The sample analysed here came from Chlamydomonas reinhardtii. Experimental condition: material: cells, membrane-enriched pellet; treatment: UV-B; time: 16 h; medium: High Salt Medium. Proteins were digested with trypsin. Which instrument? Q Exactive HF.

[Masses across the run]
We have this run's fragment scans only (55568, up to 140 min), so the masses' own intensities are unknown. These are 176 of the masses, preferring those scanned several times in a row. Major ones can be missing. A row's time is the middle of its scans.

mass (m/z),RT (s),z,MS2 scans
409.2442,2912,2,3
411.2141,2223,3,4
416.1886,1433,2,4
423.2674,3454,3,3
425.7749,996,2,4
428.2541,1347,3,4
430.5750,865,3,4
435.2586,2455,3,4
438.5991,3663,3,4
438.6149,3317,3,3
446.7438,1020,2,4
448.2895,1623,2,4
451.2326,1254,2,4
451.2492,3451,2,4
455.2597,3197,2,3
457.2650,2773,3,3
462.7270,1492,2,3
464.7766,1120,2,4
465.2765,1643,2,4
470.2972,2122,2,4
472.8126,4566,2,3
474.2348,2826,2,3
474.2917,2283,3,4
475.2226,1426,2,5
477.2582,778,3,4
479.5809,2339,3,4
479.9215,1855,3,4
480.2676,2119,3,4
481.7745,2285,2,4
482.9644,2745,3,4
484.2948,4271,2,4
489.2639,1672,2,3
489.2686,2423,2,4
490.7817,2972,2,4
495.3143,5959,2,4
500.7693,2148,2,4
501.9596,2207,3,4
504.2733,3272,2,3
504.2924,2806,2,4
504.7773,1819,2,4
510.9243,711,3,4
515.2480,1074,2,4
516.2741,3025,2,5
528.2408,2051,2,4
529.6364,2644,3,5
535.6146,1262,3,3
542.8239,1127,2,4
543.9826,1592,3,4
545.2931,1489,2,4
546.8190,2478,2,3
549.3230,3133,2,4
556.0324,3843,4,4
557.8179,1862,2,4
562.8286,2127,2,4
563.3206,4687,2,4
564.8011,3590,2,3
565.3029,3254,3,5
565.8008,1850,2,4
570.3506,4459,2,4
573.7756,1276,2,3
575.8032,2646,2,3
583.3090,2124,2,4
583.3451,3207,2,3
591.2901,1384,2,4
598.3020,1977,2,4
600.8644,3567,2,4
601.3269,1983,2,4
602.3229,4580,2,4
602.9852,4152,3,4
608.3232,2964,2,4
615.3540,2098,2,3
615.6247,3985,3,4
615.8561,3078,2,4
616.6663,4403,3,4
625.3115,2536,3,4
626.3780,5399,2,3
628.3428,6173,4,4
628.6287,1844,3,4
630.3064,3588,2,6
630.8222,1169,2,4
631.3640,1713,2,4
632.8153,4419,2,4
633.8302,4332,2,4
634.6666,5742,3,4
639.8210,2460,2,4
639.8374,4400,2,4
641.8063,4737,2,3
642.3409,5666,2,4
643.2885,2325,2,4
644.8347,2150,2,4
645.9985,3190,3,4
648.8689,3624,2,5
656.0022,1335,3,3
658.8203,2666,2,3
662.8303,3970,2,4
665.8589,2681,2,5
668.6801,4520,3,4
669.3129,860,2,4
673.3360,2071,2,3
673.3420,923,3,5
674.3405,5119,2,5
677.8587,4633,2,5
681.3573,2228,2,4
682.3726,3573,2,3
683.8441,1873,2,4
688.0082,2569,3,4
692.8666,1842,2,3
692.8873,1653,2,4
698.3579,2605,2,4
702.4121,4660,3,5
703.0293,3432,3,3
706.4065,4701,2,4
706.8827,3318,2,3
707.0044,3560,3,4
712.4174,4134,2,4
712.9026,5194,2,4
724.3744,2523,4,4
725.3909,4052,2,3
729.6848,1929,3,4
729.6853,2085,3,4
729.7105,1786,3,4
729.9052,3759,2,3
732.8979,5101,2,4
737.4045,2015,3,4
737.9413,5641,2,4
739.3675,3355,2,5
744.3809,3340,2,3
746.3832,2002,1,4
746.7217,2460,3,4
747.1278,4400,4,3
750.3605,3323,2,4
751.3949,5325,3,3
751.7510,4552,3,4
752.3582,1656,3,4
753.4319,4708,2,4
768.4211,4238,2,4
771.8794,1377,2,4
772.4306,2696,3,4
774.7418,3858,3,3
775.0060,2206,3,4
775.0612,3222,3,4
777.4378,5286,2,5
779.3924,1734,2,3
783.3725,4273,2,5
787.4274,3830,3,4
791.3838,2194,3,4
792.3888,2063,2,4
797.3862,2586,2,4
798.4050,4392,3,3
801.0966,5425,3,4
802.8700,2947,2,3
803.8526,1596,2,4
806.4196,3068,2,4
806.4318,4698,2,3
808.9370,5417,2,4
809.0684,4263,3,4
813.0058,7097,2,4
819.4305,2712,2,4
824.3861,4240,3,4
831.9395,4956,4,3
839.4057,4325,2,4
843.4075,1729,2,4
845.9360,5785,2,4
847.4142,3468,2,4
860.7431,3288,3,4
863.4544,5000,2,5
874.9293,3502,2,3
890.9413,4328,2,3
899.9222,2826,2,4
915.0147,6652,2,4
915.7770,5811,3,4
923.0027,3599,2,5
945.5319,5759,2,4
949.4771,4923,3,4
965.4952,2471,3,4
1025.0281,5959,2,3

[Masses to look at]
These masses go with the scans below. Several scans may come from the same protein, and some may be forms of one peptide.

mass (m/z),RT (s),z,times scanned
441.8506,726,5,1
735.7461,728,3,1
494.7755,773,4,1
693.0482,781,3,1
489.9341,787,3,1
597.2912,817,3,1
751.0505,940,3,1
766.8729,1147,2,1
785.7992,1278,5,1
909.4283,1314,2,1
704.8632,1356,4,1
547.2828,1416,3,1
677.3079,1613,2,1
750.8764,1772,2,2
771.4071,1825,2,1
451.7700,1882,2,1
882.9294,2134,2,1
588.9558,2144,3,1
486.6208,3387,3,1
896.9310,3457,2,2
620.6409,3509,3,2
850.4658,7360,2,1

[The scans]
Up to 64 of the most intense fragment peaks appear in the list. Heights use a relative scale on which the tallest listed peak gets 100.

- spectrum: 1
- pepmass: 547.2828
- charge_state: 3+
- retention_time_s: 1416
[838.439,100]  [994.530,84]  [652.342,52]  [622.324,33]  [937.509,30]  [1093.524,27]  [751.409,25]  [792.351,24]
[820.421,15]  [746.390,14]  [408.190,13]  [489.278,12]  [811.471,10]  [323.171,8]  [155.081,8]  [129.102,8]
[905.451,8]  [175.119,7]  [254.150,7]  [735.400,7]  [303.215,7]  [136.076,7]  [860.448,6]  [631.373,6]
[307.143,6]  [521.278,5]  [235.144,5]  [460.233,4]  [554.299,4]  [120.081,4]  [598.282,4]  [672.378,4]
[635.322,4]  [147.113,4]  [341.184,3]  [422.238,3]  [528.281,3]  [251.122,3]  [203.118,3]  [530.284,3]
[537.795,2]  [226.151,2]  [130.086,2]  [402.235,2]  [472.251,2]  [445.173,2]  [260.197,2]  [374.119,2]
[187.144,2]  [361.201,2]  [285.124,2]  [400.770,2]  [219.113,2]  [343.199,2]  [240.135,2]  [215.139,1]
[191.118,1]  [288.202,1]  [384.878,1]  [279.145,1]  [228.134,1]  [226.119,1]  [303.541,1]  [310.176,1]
Ranking: {"YVDKNGDLITLTC(cam)K": "99%"}
From: PB1 domain-containing protein (CHLRE_10g430501v5, A0A2K3D9U2)
Identified fragments: {"147.113": "y1", "307.143": "y2", "408.190": "y3", "521.278": "y4", "622.324": "y5", "735.400": "y6", "792.351": "b7", "129.102": "y1-H2O", "130.086": "y1-NH3", "235.144": "a2", "820.421": "precursor^2", "136.076": "immonium Y"}

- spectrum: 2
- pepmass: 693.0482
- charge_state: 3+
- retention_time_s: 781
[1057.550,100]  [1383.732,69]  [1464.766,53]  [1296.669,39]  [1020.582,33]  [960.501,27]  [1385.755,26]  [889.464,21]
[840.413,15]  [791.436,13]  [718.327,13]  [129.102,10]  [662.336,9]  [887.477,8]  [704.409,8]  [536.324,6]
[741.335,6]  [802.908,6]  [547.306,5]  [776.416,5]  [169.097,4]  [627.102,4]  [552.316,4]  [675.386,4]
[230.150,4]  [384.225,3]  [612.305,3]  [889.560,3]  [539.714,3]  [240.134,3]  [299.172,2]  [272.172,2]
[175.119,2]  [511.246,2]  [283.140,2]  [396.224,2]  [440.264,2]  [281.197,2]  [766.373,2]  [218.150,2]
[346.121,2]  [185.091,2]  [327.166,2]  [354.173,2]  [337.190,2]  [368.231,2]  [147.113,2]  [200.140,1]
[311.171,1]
Ranking: {"TKSPAKPAPAAPANLDTEVAK": "99%"}
From: PB1 domain-containing protein (CHLRE_10g430501v5, A0A2K3D9U2)
Identified fragments: {"147.113": "y1", "218.150": "y2", "547.306": "y5", "662.336": "y6", "889.464": "y8", "960.501": "y9", "1057.550": "y10", "1296.669": "y13", "1464.766": "y15", "230.150": "b2", "1020.582": "b11", "129.102": "y1-H2O", "200.140": "y2-H2O", "299.172": "b3-H2O", "396.224": "b4-H2O", "169.097": "internal PA", "185.091": "internal SP", "240.134": "internal APA", "283.140": "internal PAN", "311.171": "internal APAA", "337.190": "internal PAPA", "346.121": "internal DTE", "368.231": "internal AKPA", "384.225": "internal KSPA"}

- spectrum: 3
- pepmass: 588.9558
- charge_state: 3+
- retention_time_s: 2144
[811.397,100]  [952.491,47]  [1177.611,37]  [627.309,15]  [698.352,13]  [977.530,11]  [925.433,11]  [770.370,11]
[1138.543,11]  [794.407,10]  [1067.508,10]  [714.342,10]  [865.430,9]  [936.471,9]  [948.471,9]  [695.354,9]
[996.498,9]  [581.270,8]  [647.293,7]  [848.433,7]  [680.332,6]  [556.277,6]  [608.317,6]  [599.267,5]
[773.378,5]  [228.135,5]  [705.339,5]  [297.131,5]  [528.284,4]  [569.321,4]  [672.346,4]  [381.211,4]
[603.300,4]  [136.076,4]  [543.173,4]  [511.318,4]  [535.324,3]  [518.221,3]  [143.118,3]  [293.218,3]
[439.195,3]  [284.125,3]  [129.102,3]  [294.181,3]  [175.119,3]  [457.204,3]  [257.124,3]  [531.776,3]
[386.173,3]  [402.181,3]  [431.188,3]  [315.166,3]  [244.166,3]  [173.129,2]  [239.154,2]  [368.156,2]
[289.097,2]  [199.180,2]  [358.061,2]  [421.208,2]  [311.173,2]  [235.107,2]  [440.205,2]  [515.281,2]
Ranking: {"VAEGGAAAAAANPGEFSFK": "99%"}
From: PB1 domain-containing protein (CHLRE_10g430501v5, A0A2K3D9U2)
Identified fragments: {"294.181": "y2", "381.211": "y3", "528.284": "y4", "714.342": "y6", "811.397": "y7", "925.433": "y8", "996.498": "y9", "1067.508": "y10", "1138.543": "y11", "556.277": "b7", "627.309": "b8", "698.352": "b9", "129.102": "y1-H2O", "680.332": "b9-H2O", "936.471": "b12-H2O", "143.118": "a2", "235.107": "internal FS", "257.124": "internal AAN", "284.125": "internal PGE", "431.188": "internal PGEF", "518.221": "internal PGEFS"}

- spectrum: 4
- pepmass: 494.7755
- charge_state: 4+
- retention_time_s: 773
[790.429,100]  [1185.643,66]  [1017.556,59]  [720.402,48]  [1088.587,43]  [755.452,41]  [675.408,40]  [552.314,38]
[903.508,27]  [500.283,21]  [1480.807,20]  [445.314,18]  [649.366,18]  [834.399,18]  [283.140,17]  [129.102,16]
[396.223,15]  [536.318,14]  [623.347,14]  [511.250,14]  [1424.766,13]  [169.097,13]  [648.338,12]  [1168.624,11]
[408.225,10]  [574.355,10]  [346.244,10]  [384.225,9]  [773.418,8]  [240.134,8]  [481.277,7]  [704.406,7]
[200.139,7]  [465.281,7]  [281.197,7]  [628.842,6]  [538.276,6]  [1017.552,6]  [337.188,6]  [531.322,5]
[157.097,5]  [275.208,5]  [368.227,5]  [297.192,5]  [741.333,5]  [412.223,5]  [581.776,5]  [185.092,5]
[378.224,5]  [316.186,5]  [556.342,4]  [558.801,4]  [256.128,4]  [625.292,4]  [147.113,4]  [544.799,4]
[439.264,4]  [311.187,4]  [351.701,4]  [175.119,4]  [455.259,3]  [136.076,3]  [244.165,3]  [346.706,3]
Ranking: {"SPAKPAPAAPANLDTEVAKK": "99%"}
From: PB1 domain-containing protein (CHLRE_10g430501v5, A0A2K3D9U2)
Identified fragments: {"147.113": "y1", "275.208": "y2", "346.244": "y3", "445.314": "y4", "574.355": "y5", "675.408": "y6", "790.429": "y7", "903.508": "y8", "1017.556": "y9", "1088.587": "y10", "544.799": "y10^2", "1185.643": "y11", "628.842": "y12^2", "1424.766": "y14", "185.092": "b2", "256.128": "b3", "384.225": "b4", "481.277": "b5", "552.314": "b6", "649.366": "b7", "720.402": "b8", "396.223": "b9^2", "129.102": "y1-H2O", "556.342": "y5-H2O", "351.701": "b8-H2O^2", "157.097": "a2", "169.097": "internal PA", "200.139": "internal AK", "240.134": "internal APA", "283.140": "internal PAN", "297.192": "internal PAK", "337.188": "internal PAPA", "368.227": "internal AKPA", "408.225": "internal PAPAA", "465.281": "internal PAKPA", "511.250": "internal PANLD"}

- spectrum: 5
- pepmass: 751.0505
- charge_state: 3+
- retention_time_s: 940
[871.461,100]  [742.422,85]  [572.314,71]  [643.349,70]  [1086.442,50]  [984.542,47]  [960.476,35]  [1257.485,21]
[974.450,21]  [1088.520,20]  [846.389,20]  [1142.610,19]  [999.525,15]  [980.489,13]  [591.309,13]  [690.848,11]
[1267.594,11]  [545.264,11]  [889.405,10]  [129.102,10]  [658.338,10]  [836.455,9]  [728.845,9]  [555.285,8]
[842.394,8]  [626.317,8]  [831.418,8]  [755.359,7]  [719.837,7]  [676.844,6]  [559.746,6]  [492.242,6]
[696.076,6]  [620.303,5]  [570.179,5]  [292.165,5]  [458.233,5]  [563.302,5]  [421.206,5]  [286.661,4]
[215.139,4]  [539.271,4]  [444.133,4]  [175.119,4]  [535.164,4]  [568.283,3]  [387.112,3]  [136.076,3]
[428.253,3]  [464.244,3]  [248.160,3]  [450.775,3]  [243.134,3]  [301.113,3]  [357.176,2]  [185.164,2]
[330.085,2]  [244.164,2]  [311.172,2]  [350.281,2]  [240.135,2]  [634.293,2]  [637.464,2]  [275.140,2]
Ranking: {"YKEAVKEC(cam)TSALEVAPNSVR": "99%"}
From: PB1 domain-containing protein (CHLRE_10g430501v5, A0A2K3D9U2)
Identified fragments: {"175.119": "y1", "572.314": "y5", "286.661": "y5^2", "643.349": "y6", "742.422": "y7", "871.461": "y8", "984.542": "y9", "1142.610": "y11", "980.489": "y18^2", "292.165": "b2", "421.206": "b3", "492.242": "b4", "591.309": "b5", "1267.594": "b11", "634.293": "b11^2", "690.848": "b12^2", "755.359": "b13^2", "458.233": "y4-NH3", "555.285": "y5-NH3", "626.317": "y6-NH3", "563.302": "y11-NH3^2", "275.140": "b2-NH3", "831.418": "b7-NH3", "215.139": "internal LE-CO", "243.134": "internal LE", "136.076": "immonium Y"}

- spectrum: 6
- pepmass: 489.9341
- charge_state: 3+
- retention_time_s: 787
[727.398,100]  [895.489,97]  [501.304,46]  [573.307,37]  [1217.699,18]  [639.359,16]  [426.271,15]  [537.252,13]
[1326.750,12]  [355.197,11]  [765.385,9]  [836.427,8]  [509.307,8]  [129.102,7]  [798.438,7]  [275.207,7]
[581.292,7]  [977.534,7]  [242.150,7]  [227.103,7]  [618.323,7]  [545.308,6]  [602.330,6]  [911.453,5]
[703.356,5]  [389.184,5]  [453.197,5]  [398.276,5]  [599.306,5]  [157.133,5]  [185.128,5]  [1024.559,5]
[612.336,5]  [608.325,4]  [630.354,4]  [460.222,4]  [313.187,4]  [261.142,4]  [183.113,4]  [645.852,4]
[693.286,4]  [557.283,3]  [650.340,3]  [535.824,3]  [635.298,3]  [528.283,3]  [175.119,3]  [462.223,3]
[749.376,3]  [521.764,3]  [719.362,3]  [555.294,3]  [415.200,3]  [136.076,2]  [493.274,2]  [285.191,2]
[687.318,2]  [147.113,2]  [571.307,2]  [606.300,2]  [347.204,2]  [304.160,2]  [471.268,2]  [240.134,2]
Ranking: {"LAAGLM(ox)PAPEPEKK": "99%"}
From: PB1 domain-containing protein (CHLRE_10g430501v5, A0A2K3D9U2)
Identified fragments: {"147.113": "y1", "275.207": "y2", "501.304": "y4", "727.398": "y6", "798.438": "y7", "895.489": "y8", "521.764": "y9^2", "185.128": "b2", "313.187": "b4", "426.271": "b5", "573.307": "b6", "129.102": "y1-H2O", "242.150": "y4-H2O^2", "612.336": "y5-H2O", "355.197": "y6-H2O^2", "509.307": "b6-CH4SO", "555.294": "b6-H2O", "157.133": "a2", "285.191": "a4", "398.276": "a5", "545.308": "a6", "227.103": "internal PE", "389.184": "internal AGLM(ox)", "415.200": "internal GLM(ox)P", "453.197": "internal PEPE", "581.292": "internal PEPEK"}

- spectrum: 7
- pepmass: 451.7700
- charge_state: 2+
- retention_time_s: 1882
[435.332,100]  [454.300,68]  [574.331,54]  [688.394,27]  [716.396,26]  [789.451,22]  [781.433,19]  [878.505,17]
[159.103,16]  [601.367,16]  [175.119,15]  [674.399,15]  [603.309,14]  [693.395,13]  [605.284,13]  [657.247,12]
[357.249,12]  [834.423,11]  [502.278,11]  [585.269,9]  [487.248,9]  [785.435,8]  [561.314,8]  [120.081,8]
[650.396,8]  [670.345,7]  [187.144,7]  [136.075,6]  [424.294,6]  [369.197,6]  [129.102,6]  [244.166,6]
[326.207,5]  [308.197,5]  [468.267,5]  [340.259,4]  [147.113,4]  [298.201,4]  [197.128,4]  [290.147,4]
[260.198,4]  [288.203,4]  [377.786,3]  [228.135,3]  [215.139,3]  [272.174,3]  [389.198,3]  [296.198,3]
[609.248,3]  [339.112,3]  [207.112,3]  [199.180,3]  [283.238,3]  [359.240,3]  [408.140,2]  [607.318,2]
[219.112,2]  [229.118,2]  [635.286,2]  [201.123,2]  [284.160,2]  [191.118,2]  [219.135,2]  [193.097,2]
Ranking: {"LTSFPPLK": "99%"}
From: PB1 domain-containing protein (CHLRE_10g430501v5, A0A2K3D9U2)
Identified fragments: {"147.113": "y1", "260.198": "y2", "357.249": "y3", "454.300": "y4", "601.367": "y5", "688.394": "y6", "789.451": "y7", "215.139": "b2", "129.102": "y1-H2O", "197.128": "b2-H2O", "284.160": "b3-H2O", "187.144": "a2", "308.197": "internal PPL", "120.081": "immonium F"}

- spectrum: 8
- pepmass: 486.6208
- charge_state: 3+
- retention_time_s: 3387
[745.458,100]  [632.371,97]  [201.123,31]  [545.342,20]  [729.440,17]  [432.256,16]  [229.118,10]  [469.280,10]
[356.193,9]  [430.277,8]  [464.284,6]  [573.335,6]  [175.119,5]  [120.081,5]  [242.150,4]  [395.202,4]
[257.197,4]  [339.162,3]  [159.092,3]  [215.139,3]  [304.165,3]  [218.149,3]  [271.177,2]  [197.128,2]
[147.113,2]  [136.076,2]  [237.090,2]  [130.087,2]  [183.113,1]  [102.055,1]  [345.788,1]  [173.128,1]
Ranking: {"LQNLLQQGVFVAK": "99%"}
From: PB1 domain-containing protein (CHLRE_10g430501v5, A0A2K3D9U2)
Identified fragments: {"147.113": "y1", "218.149": "y2", "464.284": "y4", "242.150": "b2", "356.193": "b3", "469.280": "b4", "130.087": "y1-NH3", "201.123": "y2-NH3", "339.162": "b3-NH3", "120.081": "immonium F"}
Looks chimeric with: DILSLGSLR/2 at m/z 487.29, with y1 175.119, b2 229.118, y4 432.256, y5 545.342, y6 632.371, y7 745.458

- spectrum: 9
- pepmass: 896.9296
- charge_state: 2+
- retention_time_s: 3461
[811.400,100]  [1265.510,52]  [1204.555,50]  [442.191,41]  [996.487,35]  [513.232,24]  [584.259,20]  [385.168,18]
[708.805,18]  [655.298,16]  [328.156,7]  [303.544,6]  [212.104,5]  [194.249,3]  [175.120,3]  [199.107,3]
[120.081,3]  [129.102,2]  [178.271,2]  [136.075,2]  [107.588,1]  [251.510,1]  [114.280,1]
Compared with scan 3, the neutral mass is about 28.00 Da heavier. Recurring here: scan 3's y7 and y9. Moved by the same mass: scan 3's b8 to 655.298.
Ranking: {"(fo)-VAEGGAAAAAANPGEFSFK": "90%"}
From: PB1 domain-containing protein (CHLRE_10g430501v5, A0A2K3D9U2)
Identified fragments: {"811.400": "y7", "996.487": "y9", "199.107": "b2", "328.156": "b3", "385.168": "b4", "442.191": "b5", "513.232": "b6", "584.259": "b7", "655.298": "b8", "129.102": "y1-H2O", "212.104": "internal NP", "120.081": "immonium F"}

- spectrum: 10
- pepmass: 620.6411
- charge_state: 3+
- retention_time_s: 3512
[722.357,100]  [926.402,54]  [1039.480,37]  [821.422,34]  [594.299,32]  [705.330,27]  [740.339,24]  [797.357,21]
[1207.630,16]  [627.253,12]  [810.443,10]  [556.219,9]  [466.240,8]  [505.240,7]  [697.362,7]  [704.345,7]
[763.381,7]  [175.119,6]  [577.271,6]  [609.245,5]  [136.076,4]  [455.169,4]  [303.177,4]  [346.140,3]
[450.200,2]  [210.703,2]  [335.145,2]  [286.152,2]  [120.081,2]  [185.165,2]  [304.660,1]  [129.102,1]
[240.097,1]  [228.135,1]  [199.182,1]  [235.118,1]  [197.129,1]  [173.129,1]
Ranking: {"ADMHTALGELVQQYQR": "99%"}
From: PB1 domain-containing protein (CHLRE_10g430501v5, A0A2K3D9U2)
Identified fragments: {"175.119": "y1", "303.177": "y2", "466.240": "y3", "594.299": "y4", "722.357": "y5", "821.422": "y6", "455.169": "b4", "556.219": "b5", "627.253": "b6", "740.339": "b7", "797.357": "b8", "926.402": "b9", "1039.480": "b10", "286.152": "y2-NH3", "577.271": "y4-NH3", "705.330": "y5-NH3", "609.245": "b6-H2O", "228.135": "internal VQ", "136.076": "immonium Y"}

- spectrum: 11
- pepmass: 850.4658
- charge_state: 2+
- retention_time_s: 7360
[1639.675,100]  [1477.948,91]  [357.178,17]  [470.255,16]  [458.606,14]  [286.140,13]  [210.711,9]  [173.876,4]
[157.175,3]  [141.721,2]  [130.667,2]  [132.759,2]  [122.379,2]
Ranking: {"(fo)-SAVAILEQLGLVDTSR": "40%"}
From: methylenetetrahydrofolate reductase (NADH) (CHLRE_10g433600v5, A0A2K3DA10), if the peptide is right
Identified fragments: {"286.140": "b3", "357.178": "b4", "470.255": "b5"}

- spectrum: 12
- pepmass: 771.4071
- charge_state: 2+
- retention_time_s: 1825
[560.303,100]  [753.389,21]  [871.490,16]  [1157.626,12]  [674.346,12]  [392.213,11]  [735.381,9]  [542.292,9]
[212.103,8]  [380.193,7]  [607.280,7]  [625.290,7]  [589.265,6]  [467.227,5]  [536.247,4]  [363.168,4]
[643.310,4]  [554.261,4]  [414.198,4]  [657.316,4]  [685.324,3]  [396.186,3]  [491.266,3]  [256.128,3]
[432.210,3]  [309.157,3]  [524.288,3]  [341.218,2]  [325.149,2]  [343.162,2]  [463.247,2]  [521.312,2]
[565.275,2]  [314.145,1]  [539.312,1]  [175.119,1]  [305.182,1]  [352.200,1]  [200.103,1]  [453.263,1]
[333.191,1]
Ranking: {"AQNAGTQPVLASAWK": "70%"}
From: Uncharacterized protein (CHLRE_06g278097v5, A8J980), if the peptide is right
Identified fragments: {"333.191": "y2", "491.266": "y4", "871.490": "y8", "1157.626": "y11", "200.103": "b2", "314.145": "b3", "542.292": "y10-NH3^2"}

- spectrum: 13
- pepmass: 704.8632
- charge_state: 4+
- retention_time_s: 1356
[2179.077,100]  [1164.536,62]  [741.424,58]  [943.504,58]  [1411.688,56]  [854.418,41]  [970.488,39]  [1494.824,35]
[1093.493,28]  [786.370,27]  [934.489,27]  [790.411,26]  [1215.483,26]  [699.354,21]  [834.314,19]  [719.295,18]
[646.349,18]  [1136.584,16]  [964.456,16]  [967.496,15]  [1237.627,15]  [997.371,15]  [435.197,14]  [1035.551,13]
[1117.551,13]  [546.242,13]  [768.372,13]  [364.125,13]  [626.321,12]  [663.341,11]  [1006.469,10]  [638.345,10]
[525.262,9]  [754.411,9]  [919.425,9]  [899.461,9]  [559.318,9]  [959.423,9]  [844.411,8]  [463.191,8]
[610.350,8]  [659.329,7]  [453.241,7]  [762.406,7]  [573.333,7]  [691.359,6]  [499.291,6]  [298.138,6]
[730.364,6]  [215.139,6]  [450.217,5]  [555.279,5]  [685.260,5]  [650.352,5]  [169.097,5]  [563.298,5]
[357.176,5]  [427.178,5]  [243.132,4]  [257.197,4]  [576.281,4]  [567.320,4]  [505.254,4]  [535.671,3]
Ranking: {"APELNIPAEEEEPAKEEAKPAAAAAAAK": "90%"}
From: PB1 domain-containing protein (CHLRE_10g430501v5, A0A2K3D9U2)
Identified fragments: {"573.333": "y7", "741.424": "y9", "1494.824": "y16", "2179.077": "y22", "169.097": "b2", "298.138": "b3", "525.262": "b5", "638.345": "b6", "610.350": "a6", "357.176": "internal ELN", "427.178": "internal PAEE", "453.241": "internal PAAAAA", "685.260": "internal PAEEEE"}

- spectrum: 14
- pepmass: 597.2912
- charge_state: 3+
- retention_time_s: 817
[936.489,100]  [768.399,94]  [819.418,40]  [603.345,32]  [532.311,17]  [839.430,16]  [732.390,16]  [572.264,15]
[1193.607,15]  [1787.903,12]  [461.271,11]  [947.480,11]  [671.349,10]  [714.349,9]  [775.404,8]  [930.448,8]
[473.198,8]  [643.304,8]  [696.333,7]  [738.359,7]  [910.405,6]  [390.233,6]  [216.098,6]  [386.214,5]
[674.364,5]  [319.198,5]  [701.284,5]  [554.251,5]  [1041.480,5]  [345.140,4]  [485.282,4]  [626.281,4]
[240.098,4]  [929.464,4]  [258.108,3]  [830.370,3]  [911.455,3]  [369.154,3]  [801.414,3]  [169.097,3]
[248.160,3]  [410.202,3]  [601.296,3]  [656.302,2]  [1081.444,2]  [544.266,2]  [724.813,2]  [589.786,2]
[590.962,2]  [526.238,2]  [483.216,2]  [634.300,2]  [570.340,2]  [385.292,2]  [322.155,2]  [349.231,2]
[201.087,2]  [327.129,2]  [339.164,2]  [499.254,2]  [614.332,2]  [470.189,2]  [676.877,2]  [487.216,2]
Ranking: {"SQEQVAAEQSEAAAAATK": "99%"}
From: PB1 domain-containing protein (CHLRE_10g430501v5, A0A2K3D9U2)
Identified fragments: {"248.160": "y2", "319.198": "y3", "390.233": "y4", "461.271": "y5", "532.311": "y6", "603.345": "y7", "732.390": "y8", "819.418": "y9", "947.480": "y10", "216.098": "b2", "345.140": "b3", "473.198": "b4", "572.264": "b5", "643.304": "b6", "714.349": "b7", "801.414": "y9-H2O", "929.464": "y10-H2O", "930.448": "y10-NH3", "601.296": "y13-NH3^2", "327.129": "b3-H2O", "554.251": "b5-H2O", "626.281": "b6-NH3", "696.333": "b7-H2O"}
Looks chimeric with: SAVPAPGEVPNR/2 at m/z 597.32, with y3 386.214, y4 485.282, y6 671.349, y7 768.399, y8 839.430, y9 936.489

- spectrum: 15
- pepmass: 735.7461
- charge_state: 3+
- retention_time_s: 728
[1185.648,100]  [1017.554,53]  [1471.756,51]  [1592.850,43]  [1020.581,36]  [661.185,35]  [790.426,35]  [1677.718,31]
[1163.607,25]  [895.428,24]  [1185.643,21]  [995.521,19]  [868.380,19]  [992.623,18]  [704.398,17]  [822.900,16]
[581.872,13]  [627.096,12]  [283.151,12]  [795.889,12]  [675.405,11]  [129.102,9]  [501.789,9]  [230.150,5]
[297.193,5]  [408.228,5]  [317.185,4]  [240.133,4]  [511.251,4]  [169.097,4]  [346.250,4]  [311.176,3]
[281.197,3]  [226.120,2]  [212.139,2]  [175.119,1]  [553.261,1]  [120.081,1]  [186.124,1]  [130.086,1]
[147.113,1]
Relative to scan 2, this peptide measures about 128.09 Da heavier. Shared peaks include that scan's b2, b11 and y1. Moved by the same mass: that scan's y2 to 346.250 (y3 here), y5 to 675.405 (y6 here), y6 to 790.426 (y7 here), y8 to 1017.554 (y9 here), y10 to 1185.648 (y11 here).
Ranking: {"TKSPAKPAPAAPANLDTEVAKK": "90%"}
From: PB1 domain-containing protein (CHLRE_10g430501v5, A0A2K3D9U2)
Identified fragments: {"147.113": "y1", "346.250": "y3", "675.405": "y6", "790.426": "y7", "1017.554": "y9", "1185.648": "y11", "1592.850": "y16", "230.150": "b2", "317.185": "b3", "1020.581": "b11", "129.102": "y1-H2O", "130.086": "y1-NH3", "212.139": "b2-H2O", "501.789": "b11-H2O^2", "169.097": "internal PA", "240.133": "internal APA", "297.193": "internal PAK", "408.228": "internal PAPAA", "511.251": "internal PANLD"}

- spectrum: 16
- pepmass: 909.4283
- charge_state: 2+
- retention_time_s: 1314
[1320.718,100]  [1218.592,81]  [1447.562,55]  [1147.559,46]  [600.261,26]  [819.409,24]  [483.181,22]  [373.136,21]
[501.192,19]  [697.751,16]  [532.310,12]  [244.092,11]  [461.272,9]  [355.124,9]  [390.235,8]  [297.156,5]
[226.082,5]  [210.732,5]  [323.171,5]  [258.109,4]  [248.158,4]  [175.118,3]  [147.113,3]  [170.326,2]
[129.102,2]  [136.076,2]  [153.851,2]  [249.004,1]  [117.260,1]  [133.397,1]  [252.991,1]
Against scan 14, this peptide measures about 27.99 Da heavier. Recurring here: scan 14's y2, y4, y5, y6 and y9. Shifted by that mass: that scan's b2 to 244.092, b3 to 373.136, b4 to 501.192, b5 to 600.261.
Ranking: {"(fo)-SQEQVAAEQSEAAAAATK": "85%"}
From: PB1 domain-containing protein (CHLRE_10g430501v5, A0A2K3D9U2)
Identified fragments: {"147.113": "y1", "248.158": "y2", "390.235": "y4", "461.272": "y5", "532.310": "y6", "819.409": "y9", "1147.559": "y12", "1218.592": "y13", "244.092": "b2", "373.136": "b3", "501.192": "b4", "600.261": "b5", "129.102": "y1-H2O", "226.082": "b2-H2O", "355.124": "b3-H2O", "483.181": "b4-H2O", "258.109": "internal QE"}

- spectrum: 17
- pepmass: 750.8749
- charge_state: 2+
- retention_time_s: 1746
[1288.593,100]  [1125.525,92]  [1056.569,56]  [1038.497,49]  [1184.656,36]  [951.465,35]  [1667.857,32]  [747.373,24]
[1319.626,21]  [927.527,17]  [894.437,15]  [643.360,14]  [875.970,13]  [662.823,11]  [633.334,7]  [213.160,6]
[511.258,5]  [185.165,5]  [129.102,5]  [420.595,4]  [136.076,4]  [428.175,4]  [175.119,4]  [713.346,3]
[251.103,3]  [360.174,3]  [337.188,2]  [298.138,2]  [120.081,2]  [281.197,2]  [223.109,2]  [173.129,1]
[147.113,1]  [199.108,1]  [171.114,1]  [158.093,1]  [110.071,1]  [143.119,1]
Ranking: {"LVYSSGFNSGSLGGR": "99%"}
From: Plastid lipid-associated protein/fibrillin conserved domain-containing protein (CHLRE_02g143667v5, A0A2K3E4L0)
Identified fragments: {"175.119": "y1", "633.334": "y7", "747.373": "y8", "894.437": "y9", "951.465": "y10", "1038.497": "y11", "1125.525": "y12", "1288.593": "y13", "213.160": "b2", "158.093": "y1-NH3", "185.165": "a2", "143.119": "internal LG-CO", "171.114": "internal LG", "223.109": "internal YS-CO", "251.103": "internal YS", "120.081": "immonium F", "136.076": "immonium Y"}

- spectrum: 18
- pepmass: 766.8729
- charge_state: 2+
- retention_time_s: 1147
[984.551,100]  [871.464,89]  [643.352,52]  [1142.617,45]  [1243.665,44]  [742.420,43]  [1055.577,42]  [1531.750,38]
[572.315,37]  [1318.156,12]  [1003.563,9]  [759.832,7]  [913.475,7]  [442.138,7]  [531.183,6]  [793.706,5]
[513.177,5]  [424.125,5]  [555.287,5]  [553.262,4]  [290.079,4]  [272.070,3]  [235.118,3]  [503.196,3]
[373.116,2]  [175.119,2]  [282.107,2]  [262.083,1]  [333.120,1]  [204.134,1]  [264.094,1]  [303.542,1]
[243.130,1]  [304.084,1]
Relative to scan 5, the neutral mass is about 718.40 Da lighter. The peaks in common include that scan's y1, y5, y6, y7, y8, y9 and y11.
Ranking: {"EC(cam)TSALEVAPNSVR": "99%"}
From: PB1 domain-containing protein (CHLRE_10g430501v5, A0A2K3D9U2)
Identified fragments: {"175.119": "y1", "572.315": "y5", "643.352": "y6", "742.420": "y7", "871.464": "y8", "984.551": "y9", "1055.577": "y10", "1142.617": "y11", "1243.665": "y12", "290.079": "b2", "555.287": "y5-NH3", "272.070": "b2-H2O", "373.116": "b3-H2O", "531.183": "b5-H2O", "262.083": "a2"}

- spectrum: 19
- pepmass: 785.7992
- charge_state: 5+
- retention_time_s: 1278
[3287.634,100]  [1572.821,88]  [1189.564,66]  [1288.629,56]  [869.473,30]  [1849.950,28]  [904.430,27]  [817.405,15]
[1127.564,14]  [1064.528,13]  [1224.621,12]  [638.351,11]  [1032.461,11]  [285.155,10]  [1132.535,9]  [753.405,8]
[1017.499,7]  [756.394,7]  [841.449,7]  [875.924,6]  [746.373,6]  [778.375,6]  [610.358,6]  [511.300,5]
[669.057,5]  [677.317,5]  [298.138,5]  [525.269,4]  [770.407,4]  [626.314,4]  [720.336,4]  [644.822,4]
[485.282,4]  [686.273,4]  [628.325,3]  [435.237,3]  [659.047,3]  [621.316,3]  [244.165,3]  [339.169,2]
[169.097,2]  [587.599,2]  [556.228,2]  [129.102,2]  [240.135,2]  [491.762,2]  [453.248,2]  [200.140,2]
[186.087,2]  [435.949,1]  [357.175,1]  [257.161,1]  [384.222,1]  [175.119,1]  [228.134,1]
Relative to scan 13, this peptide measures about 1108.54 Da heavier. Shared peaks include scan 13's b2, b3, b5 and b6. Shifted by that mass: scan 13's y9 to 1849.950 (y19 here), y22 to 3287.634 (y32 here).
Ranking: {"APELNIPAEEEEPAKEEAKPAAAAAAAKEEPAAEEKPK": "90%"}
From: PB1 domain-containing protein (CHLRE_10g430501v5, A0A2K3D9U2)
Identified fragments: {"244.165": "y2", "869.473": "y8", "435.237": "y8^2", "1127.564": "y10", "628.325": "y11^2", "770.407": "y15^2", "841.449": "y17^2", "1849.950": "y19", "3287.634": "y32", "169.097": "b2", "298.138": "b3", "525.269": "b5", "638.351": "b6", "1064.528": "b10", "129.102": "y1-H2O", "621.316": "b6-NH3", "610.358": "a6", "240.135": "internal PAA", "285.155": "internal AAAA", "339.169": "internal ELN-H2O", "357.175": "internal ELN", "453.248": "internal PAAAAA", "556.228": "internal PAEEE", "626.314": "internal PAKEEA"}

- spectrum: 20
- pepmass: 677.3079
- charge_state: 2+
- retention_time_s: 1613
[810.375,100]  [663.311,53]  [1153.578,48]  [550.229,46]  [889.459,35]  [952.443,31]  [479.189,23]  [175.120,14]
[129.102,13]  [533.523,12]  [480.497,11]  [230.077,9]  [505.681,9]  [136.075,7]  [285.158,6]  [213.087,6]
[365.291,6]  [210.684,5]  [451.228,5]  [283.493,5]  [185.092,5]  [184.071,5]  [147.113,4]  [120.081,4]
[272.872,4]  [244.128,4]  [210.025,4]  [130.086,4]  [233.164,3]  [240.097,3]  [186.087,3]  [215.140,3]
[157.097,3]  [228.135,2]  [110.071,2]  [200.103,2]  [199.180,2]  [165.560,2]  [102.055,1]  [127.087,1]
Ranking: {"NDGSGIFLAGC(cam)DK": "99%"}
From: Uncharacterized protein (CHLRE_06g278097v5, A8J980)
Identified fragments: {"147.113": "y1", "479.189": "y4", "550.229": "y5", "663.311": "y6", "810.375": "y7", "230.077": "b2", "129.102": "y1-H2O", "130.086": "y1-NH3", "244.128": "y2-H2O", "120.081": "immonium F"}

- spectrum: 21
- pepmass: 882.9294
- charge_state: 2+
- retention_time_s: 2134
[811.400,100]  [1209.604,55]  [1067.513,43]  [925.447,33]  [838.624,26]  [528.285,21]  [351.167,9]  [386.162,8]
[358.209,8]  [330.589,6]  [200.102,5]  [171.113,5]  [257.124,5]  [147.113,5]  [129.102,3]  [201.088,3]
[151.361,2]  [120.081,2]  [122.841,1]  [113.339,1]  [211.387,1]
The same neutral mass as scan 3, at another charge and at about the same time. Shared peaks include that scan's y4, y7, y8 and y10.
Ranking: {"VAEGGAAAAAANPGEFSFK": "90%"}
From: PB1 domain-containing protein (CHLRE_10g430501v5, A0A2K3D9U2)
Identified fragments: {"147.113": "y1", "528.285": "y4", "811.400": "y7", "925.447": "y8", "1067.513": "y10", "1209.604": "y12", "171.113": "b2", "129.102": "y1-H2O", "200.102": "internal GAA", "201.088": "internal AE", "257.124": "internal AAN", "120.081": "immonium F"}

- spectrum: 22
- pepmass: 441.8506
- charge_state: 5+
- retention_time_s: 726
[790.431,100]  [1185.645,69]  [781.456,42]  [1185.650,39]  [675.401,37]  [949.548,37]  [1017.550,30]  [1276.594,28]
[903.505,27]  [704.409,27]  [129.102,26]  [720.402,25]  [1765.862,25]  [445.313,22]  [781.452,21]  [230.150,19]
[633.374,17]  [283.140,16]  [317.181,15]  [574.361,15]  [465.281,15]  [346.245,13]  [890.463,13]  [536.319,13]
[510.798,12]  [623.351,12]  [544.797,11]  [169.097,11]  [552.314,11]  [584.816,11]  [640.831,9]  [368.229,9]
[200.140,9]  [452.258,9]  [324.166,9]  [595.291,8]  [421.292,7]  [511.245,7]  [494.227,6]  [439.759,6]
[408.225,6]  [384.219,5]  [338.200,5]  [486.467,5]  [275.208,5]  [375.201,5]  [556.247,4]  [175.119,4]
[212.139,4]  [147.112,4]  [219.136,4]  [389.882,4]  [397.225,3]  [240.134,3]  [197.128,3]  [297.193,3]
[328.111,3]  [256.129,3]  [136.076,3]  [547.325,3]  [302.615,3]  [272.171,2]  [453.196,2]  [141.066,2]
Same neutral mass as scan 15, at another charge and at about the same time. The peaks in common include that scan's b2, b3, y1, y3, y6, y7, y9 and y11.
Ranking: {"TKSPAKPAPAAPANLDTEVAKK": "99%"}
From: PB1 domain-containing protein (CHLRE_10g430501v5, A0A2K3D9U2)
Identified fragments: {"147.112": "y1", "275.208": "y2", "346.245": "y3", "445.313": "y4", "574.361": "y5", "675.401": "y6", "338.200": "y6^2", "790.431": "y7", "903.505": "y8", "452.258": "y8^2", "1017.550": "y9", "544.797": "y10^2", "1185.645": "y11", "230.150": "b2", "317.181": "b3", "781.456": "b8", "439.759": "b9^2", "949.548": "b10", "510.798": "b11^2", "129.102": "y1-H2O", "584.816": "y11-NH3^2", "212.139": "b2-H2O", "169.097": "internal PA", "200.140": "internal AK", "240.134": "internal APA", "256.129": "internal SPA", "283.140": "internal PAN", "297.193": "internal PAK", "368.229": "internal AKPA", "408.225": "internal PAPAA", "465.281": "internal PAKPA"}

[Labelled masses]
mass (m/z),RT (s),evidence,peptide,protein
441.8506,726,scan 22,TKSPAKPAPAAPANLDTEVAKK,PB1 domain-containing protein (A0A2K3D9U2)
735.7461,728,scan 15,TKSPAKPAPAAPANLDTEVAKK,PB1 domain-containing protein (A0A2K3D9U2)
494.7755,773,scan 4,SPAKPAPAAPANLDTEVAKK,PB1 domain-containing protein (A0A2K3D9U2)
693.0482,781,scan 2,TKSPAKPAPAAPANLDTEVAK,PB1 domain-containing protein (A0A2K3D9U2)
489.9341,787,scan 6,LAAGLM(ox)PAPEPEKK,PB1 domain-containing protein (A0A2K3D9U2)
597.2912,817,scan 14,SQEQVAAEQSEAAAAATK,PB1 domain-containing protein (A0A2K3D9U2)
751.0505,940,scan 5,YKEAVKEC(cam)TSALEVAPNSVR,PB1 domain-containing protein (A0A2K3D9U2)
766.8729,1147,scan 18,EC(cam)TSALEVAPNSVR,PB1 domain-containing protein (A0A2K3D9U2)
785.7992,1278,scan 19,APELNIPAEEEEPAKEEAKPAAAAAAAKEEPAAEEKPK,PB1 domain-containing protein (A0A2K3D9U2)
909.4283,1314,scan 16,(fo)-SQEQVAAEQSEAAAAATK,PB1 domain-containing protein (A0A2K3D9U2)
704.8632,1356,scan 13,APELNIPAEEEEPAKEEAKPAAAAAAAK,PB1 domain-containing protein (A0A2K3D9U2)
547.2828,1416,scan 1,YVDKNGDLITLTC(cam)K,PB1 domain-containing protein (A0A2K3D9U2)
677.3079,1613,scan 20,NDGSGIFLAGC(cam)DK,Uncharacterized protein (A8J980)
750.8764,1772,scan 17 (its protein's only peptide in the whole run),LVYSSGFNSGSLGGR,Plastid lipid-associated protein/fibrillin conserved domain-containing protein (A0A2K3E4L0) (rests on one peptide)
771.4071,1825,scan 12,AQNAGTQPVLASAWK (uncertain),"Uncharacterized protein (A8J980), if the peptide is right"
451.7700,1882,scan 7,LTSFPPLK,PB1 domain-containing protein (A0A2K3D9U2)
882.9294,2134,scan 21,VAEGGAAAAAANPGEFSFK,PB1 domain-containing protein (A0A2K3D9U2)
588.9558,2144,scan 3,VAEGGAAAAAANPGEFSFK,PB1 domain-containing protein (A0A2K3D9U2)
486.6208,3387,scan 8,LQNLLQQGVFVAK,PB1 domain-containing protein (A0A2K3D9U2)
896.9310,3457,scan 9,(fo)-VAEGGAAAAAANPGEFSFK,PB1 domain-containing protein (A0A2K3D9U2)
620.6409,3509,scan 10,ADMHTALGELVQQYQR,PB1 domain-containing protein (A0A2K3D9U2)
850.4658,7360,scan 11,(fo)-SAVAILEQLGLVDTSR (only a guess),"methylenetetrahydrofolate reductase (NADH) (A0A2K3DA10), if the peptide is right"

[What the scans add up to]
- Scans 1, 2, 3, 4, 5, 6, 7, 8, 9, 10, 13, 14, 15, 16, 18, 19, 21 and 22: 14 peptides of PB1 domain-containing protein (CHLRE_10g430501v5, A0A2K3D9U2). These scans cover residues 6-27, 82-101, 188-200, 239-268, 280-287, 475-488, 502-519, 562-580 and 639-676 of its 690 residues.